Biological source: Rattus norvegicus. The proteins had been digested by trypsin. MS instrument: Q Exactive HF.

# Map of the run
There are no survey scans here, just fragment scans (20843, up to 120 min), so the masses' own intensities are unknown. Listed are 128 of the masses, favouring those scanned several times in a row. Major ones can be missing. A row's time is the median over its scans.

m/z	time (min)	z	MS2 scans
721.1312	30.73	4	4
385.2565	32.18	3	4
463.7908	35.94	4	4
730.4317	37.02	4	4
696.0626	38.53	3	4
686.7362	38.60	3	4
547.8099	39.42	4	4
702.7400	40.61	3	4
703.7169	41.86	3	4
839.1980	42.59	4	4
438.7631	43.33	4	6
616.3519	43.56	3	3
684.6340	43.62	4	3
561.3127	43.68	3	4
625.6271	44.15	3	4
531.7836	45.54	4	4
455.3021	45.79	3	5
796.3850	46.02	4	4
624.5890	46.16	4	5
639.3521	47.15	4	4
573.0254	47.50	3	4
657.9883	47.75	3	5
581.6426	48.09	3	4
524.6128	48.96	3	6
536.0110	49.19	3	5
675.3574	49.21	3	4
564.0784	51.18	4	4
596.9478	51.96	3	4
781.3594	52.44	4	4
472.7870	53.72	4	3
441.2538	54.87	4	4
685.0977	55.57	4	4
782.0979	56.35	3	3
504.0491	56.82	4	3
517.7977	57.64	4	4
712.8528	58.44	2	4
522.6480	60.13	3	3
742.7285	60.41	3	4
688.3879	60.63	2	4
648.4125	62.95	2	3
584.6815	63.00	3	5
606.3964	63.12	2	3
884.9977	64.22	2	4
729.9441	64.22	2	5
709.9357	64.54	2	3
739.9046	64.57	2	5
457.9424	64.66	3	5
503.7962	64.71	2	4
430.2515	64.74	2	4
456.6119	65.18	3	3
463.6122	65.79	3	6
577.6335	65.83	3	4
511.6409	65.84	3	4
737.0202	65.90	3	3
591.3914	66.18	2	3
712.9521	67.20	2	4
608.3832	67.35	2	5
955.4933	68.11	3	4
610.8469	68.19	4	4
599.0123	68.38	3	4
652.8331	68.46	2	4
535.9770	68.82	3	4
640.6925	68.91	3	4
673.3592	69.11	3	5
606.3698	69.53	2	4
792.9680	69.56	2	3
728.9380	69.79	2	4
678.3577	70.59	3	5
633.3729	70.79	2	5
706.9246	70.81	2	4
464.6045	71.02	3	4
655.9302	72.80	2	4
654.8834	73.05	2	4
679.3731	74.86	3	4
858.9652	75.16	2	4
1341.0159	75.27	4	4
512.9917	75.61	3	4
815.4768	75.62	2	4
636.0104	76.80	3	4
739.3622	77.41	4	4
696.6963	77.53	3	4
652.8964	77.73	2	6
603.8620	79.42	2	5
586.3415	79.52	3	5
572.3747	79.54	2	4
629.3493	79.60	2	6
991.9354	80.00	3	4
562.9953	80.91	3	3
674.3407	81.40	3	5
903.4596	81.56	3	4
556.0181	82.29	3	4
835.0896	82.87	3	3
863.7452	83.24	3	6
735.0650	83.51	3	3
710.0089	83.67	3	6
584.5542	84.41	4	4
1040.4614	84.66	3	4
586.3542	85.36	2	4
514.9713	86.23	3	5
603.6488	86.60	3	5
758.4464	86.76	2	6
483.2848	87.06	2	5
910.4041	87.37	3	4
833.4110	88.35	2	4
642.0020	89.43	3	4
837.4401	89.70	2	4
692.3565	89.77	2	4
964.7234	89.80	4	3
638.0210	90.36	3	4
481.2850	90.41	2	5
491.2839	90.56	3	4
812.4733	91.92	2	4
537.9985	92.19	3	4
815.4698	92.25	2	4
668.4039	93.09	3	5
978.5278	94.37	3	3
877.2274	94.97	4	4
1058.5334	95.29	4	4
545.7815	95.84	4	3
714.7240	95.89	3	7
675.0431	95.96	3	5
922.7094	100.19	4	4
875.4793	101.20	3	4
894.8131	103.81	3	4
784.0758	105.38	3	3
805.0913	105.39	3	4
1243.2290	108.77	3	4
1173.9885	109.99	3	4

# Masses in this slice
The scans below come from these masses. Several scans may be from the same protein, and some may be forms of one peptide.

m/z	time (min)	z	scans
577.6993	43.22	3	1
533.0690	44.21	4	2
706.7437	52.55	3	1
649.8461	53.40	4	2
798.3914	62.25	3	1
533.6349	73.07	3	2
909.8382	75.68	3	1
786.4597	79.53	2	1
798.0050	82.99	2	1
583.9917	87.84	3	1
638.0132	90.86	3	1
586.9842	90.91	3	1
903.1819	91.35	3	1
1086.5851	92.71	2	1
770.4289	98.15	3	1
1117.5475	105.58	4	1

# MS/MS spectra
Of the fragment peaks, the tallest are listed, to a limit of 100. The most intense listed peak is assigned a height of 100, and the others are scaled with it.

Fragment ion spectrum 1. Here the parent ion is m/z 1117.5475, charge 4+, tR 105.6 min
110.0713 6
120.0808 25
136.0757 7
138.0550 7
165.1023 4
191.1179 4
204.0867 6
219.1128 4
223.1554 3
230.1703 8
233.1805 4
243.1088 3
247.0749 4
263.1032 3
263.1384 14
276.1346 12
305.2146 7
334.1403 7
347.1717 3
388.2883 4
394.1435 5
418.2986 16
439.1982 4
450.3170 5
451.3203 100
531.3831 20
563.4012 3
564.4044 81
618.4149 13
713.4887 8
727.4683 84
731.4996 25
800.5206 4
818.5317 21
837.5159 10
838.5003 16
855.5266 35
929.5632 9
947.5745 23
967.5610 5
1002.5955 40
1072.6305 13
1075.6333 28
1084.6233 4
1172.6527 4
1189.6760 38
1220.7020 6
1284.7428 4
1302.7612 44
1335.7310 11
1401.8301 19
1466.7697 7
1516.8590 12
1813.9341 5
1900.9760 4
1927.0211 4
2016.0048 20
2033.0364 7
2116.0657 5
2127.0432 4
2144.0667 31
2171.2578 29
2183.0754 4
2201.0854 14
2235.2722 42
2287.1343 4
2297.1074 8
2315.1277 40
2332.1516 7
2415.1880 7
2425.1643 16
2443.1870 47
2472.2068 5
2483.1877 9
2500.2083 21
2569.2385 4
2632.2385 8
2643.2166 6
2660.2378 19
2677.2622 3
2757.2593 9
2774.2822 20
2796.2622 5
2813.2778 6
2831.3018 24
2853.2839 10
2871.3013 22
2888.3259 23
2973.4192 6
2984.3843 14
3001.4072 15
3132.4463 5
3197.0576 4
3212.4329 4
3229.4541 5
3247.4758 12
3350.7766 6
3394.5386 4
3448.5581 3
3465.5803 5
Identified fragments:
451.3203,y1
727.4683,y3
564.4044,y2
2443.1870,b19
1302.7612,b9
1002.5955,y5
2315.1277,b18
1189.6760,b8
855.5266,y4
2144.0667,b16
1075.6333,b7
731.4996,b4
120.0808,imm(F)
2831.3018,b23
2888.3259,b24
947.5745,b6
2871.3013,b24-NH3
818.5317,b5
2500.2083,b20
2774.2822,b22
2016.0048,b15
531.3831,b2
2660.2378,b21
1401.8301,b10
418.2986,b1
838.5003,y4-NH3
2425.1643,b19-H2O
3001.4072,b25
2201.0854,b17
2984.3843,b25-NH3
618.4149,b3
3247.4758,b27
276.1346,int. FQ
1516.8590,b11
1335.7310,y8
837.5159,y4-H2O
929.5632,b6-H2O
2757.2593,b22-NH3
2483.1877,b20-NH3
2297.1074,b18-H2O
2632.2385,a21
713.4887,b4-H2O
305.2146,cleaved tag
1466.7697,y9
2415.1880,a19
136.0757,imm(Y)
334.1403,int. DFA
2973.4192,a25
110.0713,imm(H)
1220.7020,y7
2643.2166,b21-NH3
2813.2778,b23-H2O
2472.2068,a20
2116.0657,a16
3132.4463,b26
3229.4541,b27-H2O
394.1435,int. MDF
3465.5803,b29
1172.6527,b8-NH3
800.5206,b5-H2O
3394.5386,b28
1284.7428,b9-H2O
219.1128,int. FA
1900.9760,b14
2127.0432,b16-NH3
2183.0754,b17-H2O
2287.1343,a18
439.1982,int. FQY
191.1179,int. FA-CO
247.0749,int. MD
243.1088,int. QN
3448.5581,b29-NH3
263.1032,int. DF
347.1717,int. AFQ
Putative peptide: [TMTpro]-LISLSEQNLVDC[Carbamidomethyl]SHDQGNQGC[Carbamidomethyl]NGGLMDFAFQYIK[TMTpro]
Probability: 99%
Alternative assignments: n/a

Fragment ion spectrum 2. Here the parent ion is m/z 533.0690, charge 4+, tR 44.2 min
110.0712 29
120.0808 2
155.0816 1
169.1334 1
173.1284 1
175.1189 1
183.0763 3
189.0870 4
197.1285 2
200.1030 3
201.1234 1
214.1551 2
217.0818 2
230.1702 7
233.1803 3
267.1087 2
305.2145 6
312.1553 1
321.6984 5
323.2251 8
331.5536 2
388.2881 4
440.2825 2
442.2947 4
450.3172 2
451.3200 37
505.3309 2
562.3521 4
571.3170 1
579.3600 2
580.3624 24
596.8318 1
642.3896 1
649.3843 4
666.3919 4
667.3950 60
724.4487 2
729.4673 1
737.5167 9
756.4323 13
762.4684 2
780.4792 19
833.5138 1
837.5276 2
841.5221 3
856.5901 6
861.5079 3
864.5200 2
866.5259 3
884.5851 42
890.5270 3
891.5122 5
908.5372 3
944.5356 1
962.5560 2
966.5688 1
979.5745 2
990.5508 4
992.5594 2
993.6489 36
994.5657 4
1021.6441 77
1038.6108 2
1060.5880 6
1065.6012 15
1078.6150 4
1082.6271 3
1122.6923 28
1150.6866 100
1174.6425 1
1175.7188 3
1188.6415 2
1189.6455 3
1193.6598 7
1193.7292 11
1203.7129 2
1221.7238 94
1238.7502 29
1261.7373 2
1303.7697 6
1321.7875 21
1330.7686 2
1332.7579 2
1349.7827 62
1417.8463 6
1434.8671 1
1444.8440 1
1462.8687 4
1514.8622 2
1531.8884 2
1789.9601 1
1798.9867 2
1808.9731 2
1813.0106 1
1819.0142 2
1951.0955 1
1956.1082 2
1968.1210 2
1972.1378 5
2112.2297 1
Identified fragments:
1150.6866,b4
1221.7238,b5
1021.6441,b3
1349.7827,b6
667.3950,y3
884.5851,b2
451.3200,y1
993.6489,a3
110.0712,imm(H)
1122.6923,a4
580.3624,y2
1321.7875,a6
780.4792,y4
1193.7292,a5
737.5167,b1
305.2145,cleaved tag
856.5901,a2
891.5122,y5-NH3
649.3843,y3-H2O
189.0870,int. SE-CO
666.3919,b6-H2O^2
562.3521,y2-H2O
1462.8687,b7
200.1030,int. AQ
908.5372,y5
890.5270,y5-H2O
1203.7129,b5-H2O
762.4684,y4-H2O
962.5560,y6-NH3
979.5745,y6
217.0818,int. SE
120.0808,imm(F)
1332.7579,b6-NH3
267.1087,int. HE
1531.8884,b8-H2O
173.1284,int. LS-CO
1444.8440,b7-H2O
1434.8671,a7
201.1234,int. LS
Putative peptide: [TMTpro]-K[TMTpro]FHEAQLSEK[TMTpro]
Probability: 99%
Alternative assignments: n/a

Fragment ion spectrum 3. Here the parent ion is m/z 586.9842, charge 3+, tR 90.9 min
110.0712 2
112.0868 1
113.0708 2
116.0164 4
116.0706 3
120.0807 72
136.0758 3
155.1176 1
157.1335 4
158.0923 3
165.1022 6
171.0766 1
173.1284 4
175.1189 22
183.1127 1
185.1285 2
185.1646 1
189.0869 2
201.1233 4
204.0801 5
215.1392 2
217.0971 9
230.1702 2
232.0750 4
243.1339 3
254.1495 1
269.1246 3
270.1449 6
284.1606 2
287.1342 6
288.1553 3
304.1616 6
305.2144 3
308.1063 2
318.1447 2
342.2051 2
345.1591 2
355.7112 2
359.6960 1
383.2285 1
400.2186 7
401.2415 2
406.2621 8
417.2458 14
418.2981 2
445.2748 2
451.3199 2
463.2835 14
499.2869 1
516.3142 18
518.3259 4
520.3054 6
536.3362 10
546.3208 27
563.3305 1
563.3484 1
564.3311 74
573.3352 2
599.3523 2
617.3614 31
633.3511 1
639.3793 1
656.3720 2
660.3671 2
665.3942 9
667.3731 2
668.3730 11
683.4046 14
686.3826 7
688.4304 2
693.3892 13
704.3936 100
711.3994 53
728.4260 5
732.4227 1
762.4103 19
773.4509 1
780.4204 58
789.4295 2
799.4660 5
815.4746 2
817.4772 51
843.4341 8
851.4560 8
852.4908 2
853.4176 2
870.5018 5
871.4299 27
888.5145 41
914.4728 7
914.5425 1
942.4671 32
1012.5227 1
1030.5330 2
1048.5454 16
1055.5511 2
Identified fragments:
704.3936,y6
564.3311,b3
120.0807,imm(F)
711.3994,b4
817.4772,y7
888.5145,y8
942.4671,b6
617.3614,y5
546.3208,b3-H2O
871.4299,b5
175.1189,y1
516.3142,y4
1048.5454,y9
463.2835,b2
417.2458,y3
683.4046,a4
693.3892,b4-H2O
536.3362,a3
843.4341,a5
406.2621,b1
686.3826,y6-H2O
400.2186,y3-NH3
914.4728,a6
304.1616,y2
270.1449,int. STV-H2O
287.1342,y2-NH3
204.0801,int. C[Carbamidomethyl]A-CO
799.4660,y7-H2O
870.5018,y8-H2O
173.1284,int. LS-CO
201.1233,int. LS
232.0750,int. C[Carbamidomethyl]A
157.1335,int. AL-CO
243.1339,int. LE
288.1553,int. STV
158.0923,y1-NH3
305.2144,cleaved tag
345.1591,int. C[Carbamidomethyl]AL
1030.5330,y9-H2O
599.3523,y5-H2O
342.2051,int. VLE
401.2415,int. LSTV
189.0869,int. ST
215.1392,int. LE-CO
185.1285,int. AL
445.2748,b2-H2O
853.4176,b5-H2O
1055.5511,b7
308.1063,int. FC[Carbamidomethyl]
183.1127,int. LS-H2O
112.0868,imm(R-NH3)
171.0766,int. ST-H2O
499.2869,y4-NH3
Putative peptide: [TMTpro]-TGTFC[Carbamidomethyl]ALSTVLER
Probability: 99%
Alternative assignments: n/a

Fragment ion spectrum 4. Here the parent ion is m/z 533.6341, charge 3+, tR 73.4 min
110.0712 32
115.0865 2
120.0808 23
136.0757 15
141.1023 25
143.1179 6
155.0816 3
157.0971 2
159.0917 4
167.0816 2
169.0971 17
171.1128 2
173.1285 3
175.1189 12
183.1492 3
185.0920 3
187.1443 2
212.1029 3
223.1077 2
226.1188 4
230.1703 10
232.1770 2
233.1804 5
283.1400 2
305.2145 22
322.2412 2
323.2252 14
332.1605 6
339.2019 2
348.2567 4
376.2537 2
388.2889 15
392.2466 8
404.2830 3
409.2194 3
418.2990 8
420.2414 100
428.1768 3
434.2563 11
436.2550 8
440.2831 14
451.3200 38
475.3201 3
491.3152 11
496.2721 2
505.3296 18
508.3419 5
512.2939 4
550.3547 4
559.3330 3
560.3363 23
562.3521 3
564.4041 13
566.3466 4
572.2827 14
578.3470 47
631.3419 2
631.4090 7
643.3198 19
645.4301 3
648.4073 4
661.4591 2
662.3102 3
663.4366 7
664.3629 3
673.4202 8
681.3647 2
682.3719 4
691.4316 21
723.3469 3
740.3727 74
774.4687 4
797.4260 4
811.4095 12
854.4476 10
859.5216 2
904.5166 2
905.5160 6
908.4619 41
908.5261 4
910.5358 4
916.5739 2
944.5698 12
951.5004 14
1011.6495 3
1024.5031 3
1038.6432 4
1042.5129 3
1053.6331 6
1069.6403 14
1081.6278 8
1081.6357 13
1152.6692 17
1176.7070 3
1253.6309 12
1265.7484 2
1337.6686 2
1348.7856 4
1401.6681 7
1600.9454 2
Identified fragments:
740.3727,y6
578.3470,b3
908.4619,y8
560.3363,b3-H2O
305.2145,cleaved tag
691.4316,b4
643.3198,y5
136.0757,imm(Y)
572.2827,y4
811.4095,y7
175.1189,y1
491.3152,b2
392.2466,b1
673.4202,b4-H2O
663.4366,a4
332.1605,int. PAY
550.3547,a3
409.2194,y3
723.3469,y6-NH3
859.5216,b6
Putative peptide: [TMTpro]-SVSIPAPAYYAR
Probability: 99%
Alternative assignments: n/a

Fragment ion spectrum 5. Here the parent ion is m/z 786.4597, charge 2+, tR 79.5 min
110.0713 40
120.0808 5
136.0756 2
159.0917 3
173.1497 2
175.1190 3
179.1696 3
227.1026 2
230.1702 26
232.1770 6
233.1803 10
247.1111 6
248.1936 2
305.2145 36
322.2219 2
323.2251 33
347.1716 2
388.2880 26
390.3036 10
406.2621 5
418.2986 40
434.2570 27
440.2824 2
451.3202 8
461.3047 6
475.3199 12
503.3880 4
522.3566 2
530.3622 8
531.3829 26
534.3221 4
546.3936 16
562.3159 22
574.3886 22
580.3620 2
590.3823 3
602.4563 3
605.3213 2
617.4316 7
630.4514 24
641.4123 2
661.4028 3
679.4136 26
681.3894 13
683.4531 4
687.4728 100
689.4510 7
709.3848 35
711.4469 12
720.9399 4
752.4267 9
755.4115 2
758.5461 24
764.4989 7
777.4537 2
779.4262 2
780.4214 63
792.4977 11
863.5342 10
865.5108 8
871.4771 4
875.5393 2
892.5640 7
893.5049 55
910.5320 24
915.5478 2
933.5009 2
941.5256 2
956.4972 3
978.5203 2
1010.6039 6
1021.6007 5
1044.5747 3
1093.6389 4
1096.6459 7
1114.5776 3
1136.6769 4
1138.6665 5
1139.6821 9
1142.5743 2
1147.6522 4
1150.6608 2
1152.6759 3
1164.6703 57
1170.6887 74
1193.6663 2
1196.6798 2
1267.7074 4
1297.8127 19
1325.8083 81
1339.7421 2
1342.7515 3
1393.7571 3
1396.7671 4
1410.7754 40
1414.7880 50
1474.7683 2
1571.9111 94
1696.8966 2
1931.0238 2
Identified fragments:
1571.9111,precursor
1325.8083,b6
780.4214,b4
893.5049,b5
305.2145,cleaved tag
709.3848,b3
434.2570,b1
679.4136,y3
562.3159,b2
1297.8127,a6
681.3894,a3
792.4977,y4
863.5342,y5
752.4267,a4
865.5108,a5
617.4316,int. ALK[TMTpro]
764.4989,int. FALK[TMTpro]
1010.6039,y6
247.1111,y2
1138.6665,y7
406.2621,a1
120.0808,imm(F)
534.3221,a2
661.4028,y3-H2O
347.1716,int. QFA
777.4537,precursor-H2O^2
Putative peptide: [TMTpro]-EQFALK[TMTpro]PM
Probability: 99%
Alternative assignments: n/a

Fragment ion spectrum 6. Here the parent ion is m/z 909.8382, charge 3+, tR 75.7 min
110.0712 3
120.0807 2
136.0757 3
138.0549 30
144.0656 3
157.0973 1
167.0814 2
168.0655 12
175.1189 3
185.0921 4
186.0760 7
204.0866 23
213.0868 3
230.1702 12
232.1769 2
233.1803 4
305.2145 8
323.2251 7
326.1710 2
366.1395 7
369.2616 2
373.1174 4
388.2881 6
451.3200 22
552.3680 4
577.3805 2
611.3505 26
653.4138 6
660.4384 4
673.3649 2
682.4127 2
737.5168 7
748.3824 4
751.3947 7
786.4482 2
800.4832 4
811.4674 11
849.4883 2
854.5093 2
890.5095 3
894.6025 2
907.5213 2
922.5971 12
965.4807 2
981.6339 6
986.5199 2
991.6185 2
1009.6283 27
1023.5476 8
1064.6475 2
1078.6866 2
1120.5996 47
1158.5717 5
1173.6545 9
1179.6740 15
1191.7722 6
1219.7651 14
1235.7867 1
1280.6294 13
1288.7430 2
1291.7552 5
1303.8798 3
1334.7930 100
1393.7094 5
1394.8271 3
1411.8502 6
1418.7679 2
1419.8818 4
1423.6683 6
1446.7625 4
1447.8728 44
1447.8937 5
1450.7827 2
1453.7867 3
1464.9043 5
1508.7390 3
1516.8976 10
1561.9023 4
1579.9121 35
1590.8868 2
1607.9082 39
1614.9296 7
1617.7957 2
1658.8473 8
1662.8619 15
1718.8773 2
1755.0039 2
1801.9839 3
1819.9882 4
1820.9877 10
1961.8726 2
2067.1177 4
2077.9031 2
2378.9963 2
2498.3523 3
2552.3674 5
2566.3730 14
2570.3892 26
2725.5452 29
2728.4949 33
Identified fragments:
1334.7930,b7
1120.5996,y7
1447.8728,b8
1607.9082,b9
1579.9121,a9
1009.6283,b4
611.3505,y2
451.3200,y1
1219.7651,b6
1280.6294,y8
922.5971,b3
811.4674,y4
305.2145,cleaved tag
1023.5476,y6
737.5168,b1
1191.7722,a6
981.6339,a4
1393.7094,y9
1419.8818,a8
373.1174,int. C[Carbamidomethyl]PD
185.0921,int. SP
1819.9882,b11
213.0868,int. PD
1508.7390,y10
890.5095,y5-H2O
1801.9839,b11-H2O
326.1710,int. PLD
1590.8868,b9-NH3
369.2616,b1^2
167.0814,int. SP-H2O
1718.8773,y12
894.6025,a3
991.6185,b4-H2O
157.0973,int. SP-CO
Putative peptide: [TMTpro]-K[TMTpro]GQSPLDLC[Carbamidomethyl]PDPSLC[Carbamidomethyl]K[TMTpro]
Probability: 99%
Alternative assignments: n/a

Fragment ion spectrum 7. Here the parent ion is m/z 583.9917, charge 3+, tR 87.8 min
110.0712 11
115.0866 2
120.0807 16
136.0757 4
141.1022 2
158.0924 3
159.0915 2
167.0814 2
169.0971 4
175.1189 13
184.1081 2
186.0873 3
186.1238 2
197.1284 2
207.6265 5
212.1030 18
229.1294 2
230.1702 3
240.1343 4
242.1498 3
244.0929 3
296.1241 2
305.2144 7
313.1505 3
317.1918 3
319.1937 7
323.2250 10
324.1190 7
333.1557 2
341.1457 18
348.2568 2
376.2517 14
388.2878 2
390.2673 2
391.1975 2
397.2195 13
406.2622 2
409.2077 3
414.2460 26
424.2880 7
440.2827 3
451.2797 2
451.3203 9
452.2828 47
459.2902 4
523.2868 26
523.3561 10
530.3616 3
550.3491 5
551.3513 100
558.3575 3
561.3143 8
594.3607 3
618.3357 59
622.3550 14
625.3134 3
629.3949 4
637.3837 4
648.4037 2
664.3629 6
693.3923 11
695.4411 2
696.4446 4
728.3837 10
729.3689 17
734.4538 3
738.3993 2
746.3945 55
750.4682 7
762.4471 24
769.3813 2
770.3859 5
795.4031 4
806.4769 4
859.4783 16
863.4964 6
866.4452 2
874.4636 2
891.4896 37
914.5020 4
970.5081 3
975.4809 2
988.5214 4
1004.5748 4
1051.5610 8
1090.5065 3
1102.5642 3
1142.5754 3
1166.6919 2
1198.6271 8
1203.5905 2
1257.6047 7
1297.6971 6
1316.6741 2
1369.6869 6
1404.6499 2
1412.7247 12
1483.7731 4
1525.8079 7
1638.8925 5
Identified fragments:
551.3513,b2
618.3357,y6
746.3945,y7
452.2828,b1
891.4896,b5
414.2460,y4
762.4471,b4
212.1030,int. PN
341.1457,int. PNE
729.3689,y7-NH3
859.4783,y8
120.0807,imm(F)
397.2195,y4-NH3
175.1189,y1
523.3561,a2
561.3143,y5
305.2144,cleaved tag
424.2880,a1
863.4964,a5
207.6265,y4^2
988.5214,y9
169.0971,int. PA
1004.5748,b6
240.1343,int. PAA
1102.5642,y10
317.1918,y3
970.5081,y9-H2O
158.0924,y1-NH3
244.0929,int. NE
186.0873,int. QG
242.1498,int. LQ
734.4538,a4
229.1294,y2-NH3
141.1022,int. PA-CO
648.4037,b3
197.1284,int. VP
184.1081,int. PN-CO
333.1557,int. QGF
874.4636,b5-NH3
Putative peptide: [TMTpro]-FVPNELQGFPAAR
Probability: 99%
Alternative assignments: n/a

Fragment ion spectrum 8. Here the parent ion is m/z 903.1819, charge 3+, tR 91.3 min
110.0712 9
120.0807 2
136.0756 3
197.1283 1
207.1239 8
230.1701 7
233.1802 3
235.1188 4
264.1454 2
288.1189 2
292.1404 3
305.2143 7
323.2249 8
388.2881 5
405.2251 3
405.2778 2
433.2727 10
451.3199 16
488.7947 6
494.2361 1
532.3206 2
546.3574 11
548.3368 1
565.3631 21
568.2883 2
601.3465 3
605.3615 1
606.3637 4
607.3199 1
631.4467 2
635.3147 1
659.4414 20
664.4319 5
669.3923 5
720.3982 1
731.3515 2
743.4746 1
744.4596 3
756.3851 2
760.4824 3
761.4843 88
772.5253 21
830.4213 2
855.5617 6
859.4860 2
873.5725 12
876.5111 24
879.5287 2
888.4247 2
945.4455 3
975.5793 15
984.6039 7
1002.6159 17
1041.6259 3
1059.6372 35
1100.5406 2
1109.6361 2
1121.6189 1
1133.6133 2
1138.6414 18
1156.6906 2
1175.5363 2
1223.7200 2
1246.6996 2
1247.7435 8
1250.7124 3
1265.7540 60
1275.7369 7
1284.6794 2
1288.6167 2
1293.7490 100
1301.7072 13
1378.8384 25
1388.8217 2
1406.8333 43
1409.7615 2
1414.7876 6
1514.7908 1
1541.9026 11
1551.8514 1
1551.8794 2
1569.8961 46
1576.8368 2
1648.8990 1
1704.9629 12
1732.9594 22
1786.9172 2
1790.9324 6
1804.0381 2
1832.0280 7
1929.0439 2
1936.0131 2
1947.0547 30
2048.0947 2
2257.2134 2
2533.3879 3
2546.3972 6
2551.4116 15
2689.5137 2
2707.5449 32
Identified fragments:
1293.7490,b9
761.4843,y4
1265.7540,a9
1569.8961,b11
1406.8333,b10
1059.6372,b7
2707.5449,precursor
1947.0547,b14
1378.8384,a10
876.5111,y5
1732.9594,b12
772.5253,b4
565.3631,y2
659.4414,b3
1138.6414,y7
1002.6159,b6
451.3199,y1
975.5793,y6
1301.7072,y8
873.5725,b5
1704.9629,a12
1541.9026,a11
546.3574,b2
433.2727,b1
110.0712,imm(H)
207.1239,int. PH-CO
984.6039,b6-H2O
1832.0280,b13
1275.7369,b9-H2O
305.2143,cleaved tag
1414.7876,y9
855.5617,b5-H2O
664.4319,y3
235.1188,int. PH
292.1404,int. GPH
136.0756,imm(Y)
405.2251,int. GPHL
744.4596,y4-NH3
1041.6259,b7-H2O
288.1189,int. TEG
1551.8794,b11-H2O
1388.8217,b10-H2O
859.4860,y5-NH3
1929.0439,b14-H2O
1936.0131,y14
631.4467,a3
1804.0381,a13
1156.6906,b8
405.2778,a1
2257.2134,b17
1284.6794,y8-NH3
1121.6189,y7-NH3
743.4746,y4-H2O
1648.8990,y11
1551.8514,y10
548.3368,y2-NH3
197.1283,int. PV
Putative peptide: [TMTpro]-QLLLTEGPHLYYVDPVNK[TMTpro]
Probability: 99%
Alternative assignments: n/a

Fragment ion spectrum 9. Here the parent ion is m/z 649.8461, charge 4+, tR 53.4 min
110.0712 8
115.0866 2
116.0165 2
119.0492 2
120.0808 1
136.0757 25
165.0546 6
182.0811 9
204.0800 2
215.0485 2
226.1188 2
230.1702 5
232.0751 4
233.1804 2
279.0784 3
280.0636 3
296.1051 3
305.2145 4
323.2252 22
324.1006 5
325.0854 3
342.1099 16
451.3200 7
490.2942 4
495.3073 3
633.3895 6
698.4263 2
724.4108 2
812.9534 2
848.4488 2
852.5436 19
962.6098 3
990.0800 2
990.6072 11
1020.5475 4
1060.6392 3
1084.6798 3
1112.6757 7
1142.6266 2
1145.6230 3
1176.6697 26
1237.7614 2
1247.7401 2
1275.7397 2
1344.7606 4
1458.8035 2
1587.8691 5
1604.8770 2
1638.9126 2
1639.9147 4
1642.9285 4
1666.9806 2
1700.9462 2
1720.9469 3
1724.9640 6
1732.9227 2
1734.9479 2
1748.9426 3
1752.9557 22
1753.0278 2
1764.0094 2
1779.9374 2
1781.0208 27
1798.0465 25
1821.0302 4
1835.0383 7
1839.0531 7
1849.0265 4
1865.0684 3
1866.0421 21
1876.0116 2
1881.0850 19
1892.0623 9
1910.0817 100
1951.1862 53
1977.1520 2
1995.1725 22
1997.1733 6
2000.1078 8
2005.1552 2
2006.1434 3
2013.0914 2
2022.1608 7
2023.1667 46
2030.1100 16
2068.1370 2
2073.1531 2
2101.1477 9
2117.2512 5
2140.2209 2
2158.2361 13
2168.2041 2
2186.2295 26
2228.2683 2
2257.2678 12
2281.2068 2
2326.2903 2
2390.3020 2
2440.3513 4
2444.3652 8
Identified fragments: no ion series assigned
Putative peptide: no peptide assigned

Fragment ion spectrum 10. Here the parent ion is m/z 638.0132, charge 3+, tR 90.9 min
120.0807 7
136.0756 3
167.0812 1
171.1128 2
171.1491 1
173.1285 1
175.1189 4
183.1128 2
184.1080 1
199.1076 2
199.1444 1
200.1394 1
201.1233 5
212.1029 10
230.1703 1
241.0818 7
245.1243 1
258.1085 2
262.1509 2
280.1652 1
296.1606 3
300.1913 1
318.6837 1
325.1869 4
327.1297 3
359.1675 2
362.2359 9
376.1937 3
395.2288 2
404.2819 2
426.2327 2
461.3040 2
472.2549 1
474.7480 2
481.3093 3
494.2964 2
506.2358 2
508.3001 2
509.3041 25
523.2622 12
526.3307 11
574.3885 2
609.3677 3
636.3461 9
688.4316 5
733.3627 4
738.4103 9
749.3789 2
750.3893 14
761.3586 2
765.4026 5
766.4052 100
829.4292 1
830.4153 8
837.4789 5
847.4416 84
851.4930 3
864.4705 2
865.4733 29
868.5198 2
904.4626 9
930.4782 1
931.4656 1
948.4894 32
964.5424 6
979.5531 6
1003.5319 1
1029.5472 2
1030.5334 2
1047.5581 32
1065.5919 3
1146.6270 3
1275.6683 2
Identified fragments:
766.4052,b4
847.4416,y7
948.4894,y8
1047.5581,y9
865.4733,b5
509.3041,b2
750.3893,y6
523.2622,y4
212.1029,int. PN
636.3461,y5
362.2359,b1
738.4103,a4
830.4153,y7-NH3
120.0807,imm(F)
964.5424,b6
201.1233,int. VT
837.4789,a5
325.1869,int. PNI
175.1189,y1
733.3627,y6-NH3
481.3093,a2
1146.6270,y10
376.1937,y3
1065.5919,b7
609.3677,a3
1029.5472,y9-H2O
1275.6683,y11
183.1128,int. VT-H2O
426.2327,int. TPNI
1030.5334,y9-NH3
199.1076,int. TP
749.3789,b4-NH3
258.1085,int. QE
171.1128,int. TP-CO
262.1509,y2
359.1675,y3-NH3
474.7480,y8^2
506.2358,y4-NH3
931.4656,y8-NH3
199.1444,int. VV
173.1285,int. VT-CO
184.1080,int. PN-CO
171.1491,int. VV-CO
930.4782,y8-H2O
472.2549,int. PNIF
300.1913,int. VVT
829.4292,y7-H2O
245.1243,y2-NH3
Putative peptide: [TMTpro]-GFQEVVTPNIFNSR
Probability: 99%
Alternative assignments: n/a

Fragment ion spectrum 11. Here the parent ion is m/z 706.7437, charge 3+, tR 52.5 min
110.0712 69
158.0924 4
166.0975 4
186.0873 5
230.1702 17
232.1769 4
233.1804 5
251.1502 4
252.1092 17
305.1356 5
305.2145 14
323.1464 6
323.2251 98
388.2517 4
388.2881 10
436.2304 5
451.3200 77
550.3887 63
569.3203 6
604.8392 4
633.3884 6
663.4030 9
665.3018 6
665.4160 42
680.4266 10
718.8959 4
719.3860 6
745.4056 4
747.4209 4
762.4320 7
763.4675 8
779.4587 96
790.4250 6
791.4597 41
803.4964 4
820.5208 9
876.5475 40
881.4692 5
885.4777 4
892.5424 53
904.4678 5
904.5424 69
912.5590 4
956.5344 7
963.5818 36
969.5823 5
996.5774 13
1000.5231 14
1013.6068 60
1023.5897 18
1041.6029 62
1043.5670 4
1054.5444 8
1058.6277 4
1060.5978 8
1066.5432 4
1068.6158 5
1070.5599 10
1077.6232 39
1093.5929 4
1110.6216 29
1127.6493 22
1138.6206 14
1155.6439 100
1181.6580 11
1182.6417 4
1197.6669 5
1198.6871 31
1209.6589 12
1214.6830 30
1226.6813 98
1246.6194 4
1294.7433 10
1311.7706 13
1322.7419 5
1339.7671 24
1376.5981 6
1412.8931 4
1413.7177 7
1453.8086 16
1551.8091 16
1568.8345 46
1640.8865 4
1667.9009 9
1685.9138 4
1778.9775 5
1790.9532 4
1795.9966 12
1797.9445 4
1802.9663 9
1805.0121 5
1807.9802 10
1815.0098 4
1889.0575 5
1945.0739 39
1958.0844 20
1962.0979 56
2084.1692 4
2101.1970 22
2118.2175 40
Identified fragments:
1155.6439,b8
1226.6813,b9
779.4587,y4
451.3200,y1
904.5424,b6
110.0712,imm(H)
550.3887,y2
1041.6029,b7
1013.6068,a7
892.5424,y5
1568.8345,b12
665.4160,y3
791.4597,b5
876.5475,a6
2118.2175,precursor
1077.6232,y7
963.5818,y6
1198.6871,a9
1214.6830,y8
1339.7671,b10
1127.6493,a8
1023.5897,b7-H2O
252.1092,int. HN
1453.8086,b11
1551.8091,b12-NH3
305.2145,cleaved tag
1138.6206,b8-NH3
1311.7706,a10
1209.6589,b9-NH3
1667.9009,b13
663.4030,b4
1060.5978,y7-NH3
763.4675,a5
762.4320,y4-NH3
323.1464,int. HNA
569.3203,b8-H2O^2
1322.7419,b10-NH3
186.0873,int. NA
436.2304,int. LHNA
158.0924,int. NA-CO
604.8392,b9-H2O^2
718.8959,b11-NH3^2
251.1502,int. LH
Putative peptide: [TMTpro]-TGLSQLHNALNDVK[TMTpro]
Probability: 99%
Alternative assignments: n/a

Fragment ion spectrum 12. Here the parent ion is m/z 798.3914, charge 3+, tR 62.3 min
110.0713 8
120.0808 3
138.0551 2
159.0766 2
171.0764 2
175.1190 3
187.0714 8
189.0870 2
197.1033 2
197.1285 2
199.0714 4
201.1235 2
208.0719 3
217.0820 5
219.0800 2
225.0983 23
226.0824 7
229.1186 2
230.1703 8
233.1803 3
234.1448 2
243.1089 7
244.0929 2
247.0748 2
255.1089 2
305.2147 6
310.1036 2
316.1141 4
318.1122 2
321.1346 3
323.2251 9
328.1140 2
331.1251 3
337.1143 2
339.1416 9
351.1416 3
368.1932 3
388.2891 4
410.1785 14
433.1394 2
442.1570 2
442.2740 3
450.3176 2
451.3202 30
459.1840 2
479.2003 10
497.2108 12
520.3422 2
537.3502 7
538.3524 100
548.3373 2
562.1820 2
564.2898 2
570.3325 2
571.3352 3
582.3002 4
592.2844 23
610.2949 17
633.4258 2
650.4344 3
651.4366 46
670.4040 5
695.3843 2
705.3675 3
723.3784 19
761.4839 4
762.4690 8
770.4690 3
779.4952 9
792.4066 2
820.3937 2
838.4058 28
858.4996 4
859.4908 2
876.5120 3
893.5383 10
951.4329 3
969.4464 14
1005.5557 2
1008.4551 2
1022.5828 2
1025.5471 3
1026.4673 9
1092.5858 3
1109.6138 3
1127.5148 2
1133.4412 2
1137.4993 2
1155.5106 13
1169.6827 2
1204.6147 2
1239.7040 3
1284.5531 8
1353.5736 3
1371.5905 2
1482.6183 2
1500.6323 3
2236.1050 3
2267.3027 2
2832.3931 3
Identified fragments:
538.3524,y2
651.4366,y3
451.3202,y1
838.4058,b8
592.2844,b6-H2O
225.0983,b2
723.3784,b7
610.2949,b6
969.4464,b9
410.1785,b4
1155.5106,b11
497.2108,b5
893.5383,y5
479.2003,b5-H2O
779.4952,y4
1026.4673,b10
339.1416,b3
762.4690,y4-NH3
110.0713,imm(H)
1284.5531,b12
187.0714,int. GE
243.1089,int. NQ
226.0824,int. EN-H2O
305.2147,cleaved tag
217.0820,int. ES
199.0714,int. ES-H2O
582.3002,a6
316.1141,int. GEE
761.4839,y4-H2O
705.3675,b7-H2O
876.5120,y5-NH3
951.4329,b9-H2O
1500.6323,b14
321.1346,b3-H2O
1353.5736,b13-H2O
1109.6138,y7
331.1251,int. SEN
1092.5858,y7-NH3
520.3422,y2-H2O
1008.4551,b10-H2O
1371.5905,b13
1482.6183,b14-H2O
197.1033,a2
219.0800,int. DM-CO
695.3843,a7
318.1122,int. MGE
229.1186,int. ID
247.0748,int. DM
1022.5828,y6
1137.4993,b11-H2O
201.1235,int. SI
1005.5557,y6-NH3
633.4258,y3-H2O
459.1840,int. SENQ
433.1394,int. DMGE
1127.5148,a11
189.0870,int. ES-CO
820.3937,b8-H2O
244.0929,int. EN
159.0766,int. AS
Putative peptide: SHNASIIDMGEESENQLSK[TMTpro]
Probability: 99%
Alternative assignments: n/a

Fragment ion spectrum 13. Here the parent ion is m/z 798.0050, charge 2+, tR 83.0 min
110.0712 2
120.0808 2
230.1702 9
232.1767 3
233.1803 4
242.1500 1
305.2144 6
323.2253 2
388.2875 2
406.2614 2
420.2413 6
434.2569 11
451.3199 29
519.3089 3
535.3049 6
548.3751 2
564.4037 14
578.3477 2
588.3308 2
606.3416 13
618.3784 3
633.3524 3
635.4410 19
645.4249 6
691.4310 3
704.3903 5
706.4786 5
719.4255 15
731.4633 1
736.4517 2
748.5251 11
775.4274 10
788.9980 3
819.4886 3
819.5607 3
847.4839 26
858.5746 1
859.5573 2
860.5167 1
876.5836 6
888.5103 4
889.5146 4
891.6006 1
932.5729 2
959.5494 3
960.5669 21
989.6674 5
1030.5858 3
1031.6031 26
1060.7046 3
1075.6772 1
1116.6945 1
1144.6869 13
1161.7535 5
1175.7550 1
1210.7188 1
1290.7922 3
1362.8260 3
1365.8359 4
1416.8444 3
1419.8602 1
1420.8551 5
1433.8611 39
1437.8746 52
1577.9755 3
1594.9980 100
Identified fragments:
1594.9980,precursor
451.3199,y1
847.4839,b5
1031.6031,b7
960.5669,b6
635.4410,y3
719.4255,b4
564.4037,y2
1144.6869,b8
606.3416,b3
434.2569,b1
748.5251,y4
876.5836,y5
535.3049,b2
305.2144,cleaved tag
1161.7535,y8
989.6674,y6
819.4886,a5
1060.7046,y7
691.4310,a4
788.9980,precursor-H2O^2
578.3477,a3
932.5729,a6
406.2614,a1
859.5573,y5-NH3
588.3308,b3-H2O
242.1500,int. LQ
1116.6945,a8
Putative peptide: [TMTpro]-ETALQLAIK[TMTpro]
Probability: 99%
Alternative assignments: n/a
Further peaks fit a co-eluting peptide: [TMTpro]-DVNAAIAAIK[TMTpro] [z=2] - b2 519.3089, b3 633.3524, b4 704.3903, y4 706.4786, b5 775.4274, y5 819.5607, b6 888.5103, b7 959.5494, b8 1030.5858, y8 1075.6772

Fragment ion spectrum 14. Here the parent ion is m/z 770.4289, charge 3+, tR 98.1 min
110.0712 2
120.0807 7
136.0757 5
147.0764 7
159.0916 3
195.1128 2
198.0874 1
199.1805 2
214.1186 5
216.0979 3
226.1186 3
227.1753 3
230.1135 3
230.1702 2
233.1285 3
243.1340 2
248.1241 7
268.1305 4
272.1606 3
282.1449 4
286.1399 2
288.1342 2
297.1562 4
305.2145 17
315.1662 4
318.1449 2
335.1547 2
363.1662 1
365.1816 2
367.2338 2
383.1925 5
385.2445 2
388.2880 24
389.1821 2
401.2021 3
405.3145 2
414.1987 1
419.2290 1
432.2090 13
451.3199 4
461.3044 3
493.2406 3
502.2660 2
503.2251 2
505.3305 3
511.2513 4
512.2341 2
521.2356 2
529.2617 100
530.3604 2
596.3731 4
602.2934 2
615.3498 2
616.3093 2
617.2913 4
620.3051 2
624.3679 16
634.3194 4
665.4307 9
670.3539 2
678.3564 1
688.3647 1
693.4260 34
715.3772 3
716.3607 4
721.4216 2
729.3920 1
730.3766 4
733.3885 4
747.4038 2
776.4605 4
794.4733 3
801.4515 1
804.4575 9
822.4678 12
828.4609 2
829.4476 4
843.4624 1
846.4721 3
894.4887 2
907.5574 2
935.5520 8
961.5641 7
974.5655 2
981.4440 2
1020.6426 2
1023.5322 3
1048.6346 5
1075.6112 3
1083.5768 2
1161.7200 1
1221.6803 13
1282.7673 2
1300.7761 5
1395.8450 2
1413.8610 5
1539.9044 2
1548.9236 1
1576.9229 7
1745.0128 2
Identified fragments:
529.2617,y5
693.4260,int. PYK[TMTpro]
305.2145,cleaved tag
432.2090,y4
1221.6803,y8
822.4678,int. EPYK[TMTpro]
248.1241,y2
147.0764,y1
120.0807,imm(F)
961.5641,y6
383.1925,int. PPST
214.1186,b2
136.0757,imm(Y)
282.1449,int. PPS
733.3885,b7
297.1562,b3-H2O
716.3607,b7-NH3
596.3731,int. YK[TMTpro]
315.1662,b3
511.2513,y5-H2O
268.1305,int. PST-H2O
829.4476,b8-NH3
715.3772,b7-H2O
272.1606,int. SAL
846.4721,b8
216.0979,int. NT
227.1753,int. LL
230.1135,y2-H2O
512.2341,y5-NH3
620.3051,b6
199.1805,int. LL-CO
602.2934,b6-H2O
195.1128,int. PP
385.2445,int. SALL
828.4609,b8-H2O
286.1399,int. PST
243.1340,int. LE
974.5655,int. PYK[TMTpro]PPS
335.1547,y3
530.3604,int. K[TMTpro]P
414.1987,y4-H2O
419.2290,int. FSAL
363.1662,int. NTF
198.0874,int. NT-H2O
Putative peptide: VNTFSALLLEPYK[TMTpro]PPSTQ
Probability: 99%
Alternative assignments: n/a

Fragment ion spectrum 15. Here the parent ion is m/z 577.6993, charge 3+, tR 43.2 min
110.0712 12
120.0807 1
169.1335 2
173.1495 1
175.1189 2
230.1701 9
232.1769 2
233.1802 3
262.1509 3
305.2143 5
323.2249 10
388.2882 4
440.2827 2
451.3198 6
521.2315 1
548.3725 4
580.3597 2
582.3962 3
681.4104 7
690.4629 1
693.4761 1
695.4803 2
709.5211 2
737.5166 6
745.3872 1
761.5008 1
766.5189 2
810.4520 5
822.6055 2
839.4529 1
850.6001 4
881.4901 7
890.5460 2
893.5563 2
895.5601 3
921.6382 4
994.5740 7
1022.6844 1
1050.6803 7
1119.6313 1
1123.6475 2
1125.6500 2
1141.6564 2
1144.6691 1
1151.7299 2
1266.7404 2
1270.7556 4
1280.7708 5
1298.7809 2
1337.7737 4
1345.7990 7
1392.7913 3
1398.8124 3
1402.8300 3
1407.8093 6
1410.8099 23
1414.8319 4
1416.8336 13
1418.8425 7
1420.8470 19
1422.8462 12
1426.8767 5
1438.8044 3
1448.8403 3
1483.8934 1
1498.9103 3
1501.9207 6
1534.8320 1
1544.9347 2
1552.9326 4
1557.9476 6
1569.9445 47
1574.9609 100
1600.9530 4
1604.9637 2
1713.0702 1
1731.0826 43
Identified fragments:
1731.0826,precursor
994.5740,y6
881.4901,y5
1050.6803,b4
681.4104,y3
451.3198,y1
737.5166,b1
305.2143,cleaved tag
810.4520,y4
1280.7708,b6
850.6001,b2
921.6382,b3
1151.7299,b5
580.3597,y2
709.5211,a1
822.6055,a2
1022.6844,a4
Putative peptide: [TMTpro]-K[TMTpro]LAETEK[TMTpro]
Probability: 90%
Alternative assignments: n/a

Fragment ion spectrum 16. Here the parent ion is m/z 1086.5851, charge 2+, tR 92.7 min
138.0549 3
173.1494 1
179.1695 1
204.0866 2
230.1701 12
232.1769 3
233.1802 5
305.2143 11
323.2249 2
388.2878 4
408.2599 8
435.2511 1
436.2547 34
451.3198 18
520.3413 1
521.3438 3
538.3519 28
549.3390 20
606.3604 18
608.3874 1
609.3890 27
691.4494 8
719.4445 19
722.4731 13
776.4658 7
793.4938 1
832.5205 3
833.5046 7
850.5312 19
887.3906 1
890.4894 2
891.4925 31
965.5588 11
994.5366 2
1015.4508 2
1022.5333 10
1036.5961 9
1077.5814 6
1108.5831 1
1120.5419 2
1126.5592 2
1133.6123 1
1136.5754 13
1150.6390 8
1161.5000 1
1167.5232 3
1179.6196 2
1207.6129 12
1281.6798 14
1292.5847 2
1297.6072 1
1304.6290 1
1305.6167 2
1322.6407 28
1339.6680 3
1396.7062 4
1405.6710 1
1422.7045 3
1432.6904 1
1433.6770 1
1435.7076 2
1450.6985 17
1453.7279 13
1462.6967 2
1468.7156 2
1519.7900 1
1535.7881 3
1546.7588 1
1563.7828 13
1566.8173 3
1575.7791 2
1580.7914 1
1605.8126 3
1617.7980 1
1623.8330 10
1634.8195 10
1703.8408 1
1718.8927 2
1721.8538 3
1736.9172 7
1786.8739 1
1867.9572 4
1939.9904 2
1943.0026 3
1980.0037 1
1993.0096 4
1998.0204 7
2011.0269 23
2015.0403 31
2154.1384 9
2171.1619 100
Identified fragments:
436.2547,b1
891.4925,b6
538.3519,y2
1322.6407,b10
609.3890,y3
549.3390,b2
719.4445,b4
850.5312,y5
606.3604,b3
451.3198,y1
1450.6985,b11
1281.6798,y9
722.4731,y4
1453.7279,y11
1136.5754,b8
1563.7828,b12
1207.6129,b9
305.2143,cleaved tag
965.5588,y6
1623.8330,y13
1022.5333,b7
1634.8195,b13
1036.5961,y7
408.2599,a1
1150.6390,y8
691.4494,a4
833.5046,y5-NH3
1736.9172,y14
776.4658,b5
1077.5814,precursor-H2O^2
1396.7062,y10
1721.8538,b14
521.3438,a2
1422.7045,a11
1566.8173,y12
832.5205,y5-H2O
1535.7881,a12
1605.8126,y13-H2O
1435.7076,y11-H2O
1305.6167,b10-NH3
1718.8927,y14-H2O
994.5366,a7
1179.6196,a9
1108.5831,a8
1433.6770,b11-NH3
1703.8408,b14-H2O
1304.6290,b10-H2O
1617.7980,b13-NH3
520.3413,y2-H2O
1432.6904,b11-H2O
1133.6123,y8-NH3
1546.7588,b12-NH3
Putative peptide: [TMTpro]-MLGLGDMNADQLASK[TMTpro]
Probability: 99%
Alternative assignments: n/a

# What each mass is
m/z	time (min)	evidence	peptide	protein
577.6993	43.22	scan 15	[TMTpro]-K[TMTpro]LAETEK[TMTpro]	Ankfy1
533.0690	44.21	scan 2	[TMTpro]-K[TMTpro]FHEAQLSEK[TMTpro]	Nup155
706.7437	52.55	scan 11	[TMTpro]-TGLSQLHNALNDVK[TMTpro]	Exoc3
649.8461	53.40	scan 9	not assigned	-
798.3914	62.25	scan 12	SHNASIIDMGEESENQLSK[TMTpro]	Cadps
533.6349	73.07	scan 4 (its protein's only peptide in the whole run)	[TMTpro]-SVSIPAPAYYAR	Ago1 (rests on one peptide)
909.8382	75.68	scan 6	[TMTpro]-K[TMTpro]GQSPLDLC[Carbamidomethyl]PDPSLC[Carbamidomethyl]K[TMTpro]	Mib1
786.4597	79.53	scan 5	[TMTpro]-EQFALK[TMTpro]PM	Tars1
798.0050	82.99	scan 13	[TMTpro]-ETALQLAIK[TMTpro]	Ankfy1
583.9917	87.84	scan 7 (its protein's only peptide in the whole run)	[TMTpro]-FVPNELQGFPAAR	Klhdc7a (rests on one peptide)
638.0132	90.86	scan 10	[TMTpro]-GFQEVVTPNIFNSR	Tars1
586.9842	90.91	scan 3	[TMTpro]-TGTFC[Carbamidomethyl]ALSTVLER	Ptpra
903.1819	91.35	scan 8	[TMTpro]-QLLLTEGPHLYYVDPVNK[TMTpro]	Pdpk1
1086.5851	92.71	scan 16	[TMTpro]-MLGLGDMNADQLASK[TMTpro]	Get3
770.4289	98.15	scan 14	VNTFSALLLEPYK[TMTpro]PPSTQ	Get3
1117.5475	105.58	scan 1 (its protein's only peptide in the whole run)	[TMTpro]-LISLSEQNLVDC[Carbamidomethyl]SHDQGNQGC[Carbamidomethyl]NGGLMDFAFQYIK[TMTpro]	Ctsl (rests on one peptide)

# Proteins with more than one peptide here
- Scans 5 and 10: 2 peptides of Threonine--tRNA ligase 1, cytoplasmic (Tars1, Q5XHY5). These scans cover residues 340-353 and 376-383 of its 695 residues.
- Scans 13 and 15: 2 peptides of Ankyrin repeat and FYVE domain containing 1 (Ankfy1, A0A8I5Y6Q8). These scans cover residues 36-42 and 666-674 of its 1179 residues.
- Scans 14 and 16: 2 peptides of ATPase Get3 (Get3, G3V9T7). These scans cover residues 207-221 and 331-348 of its 348 residues.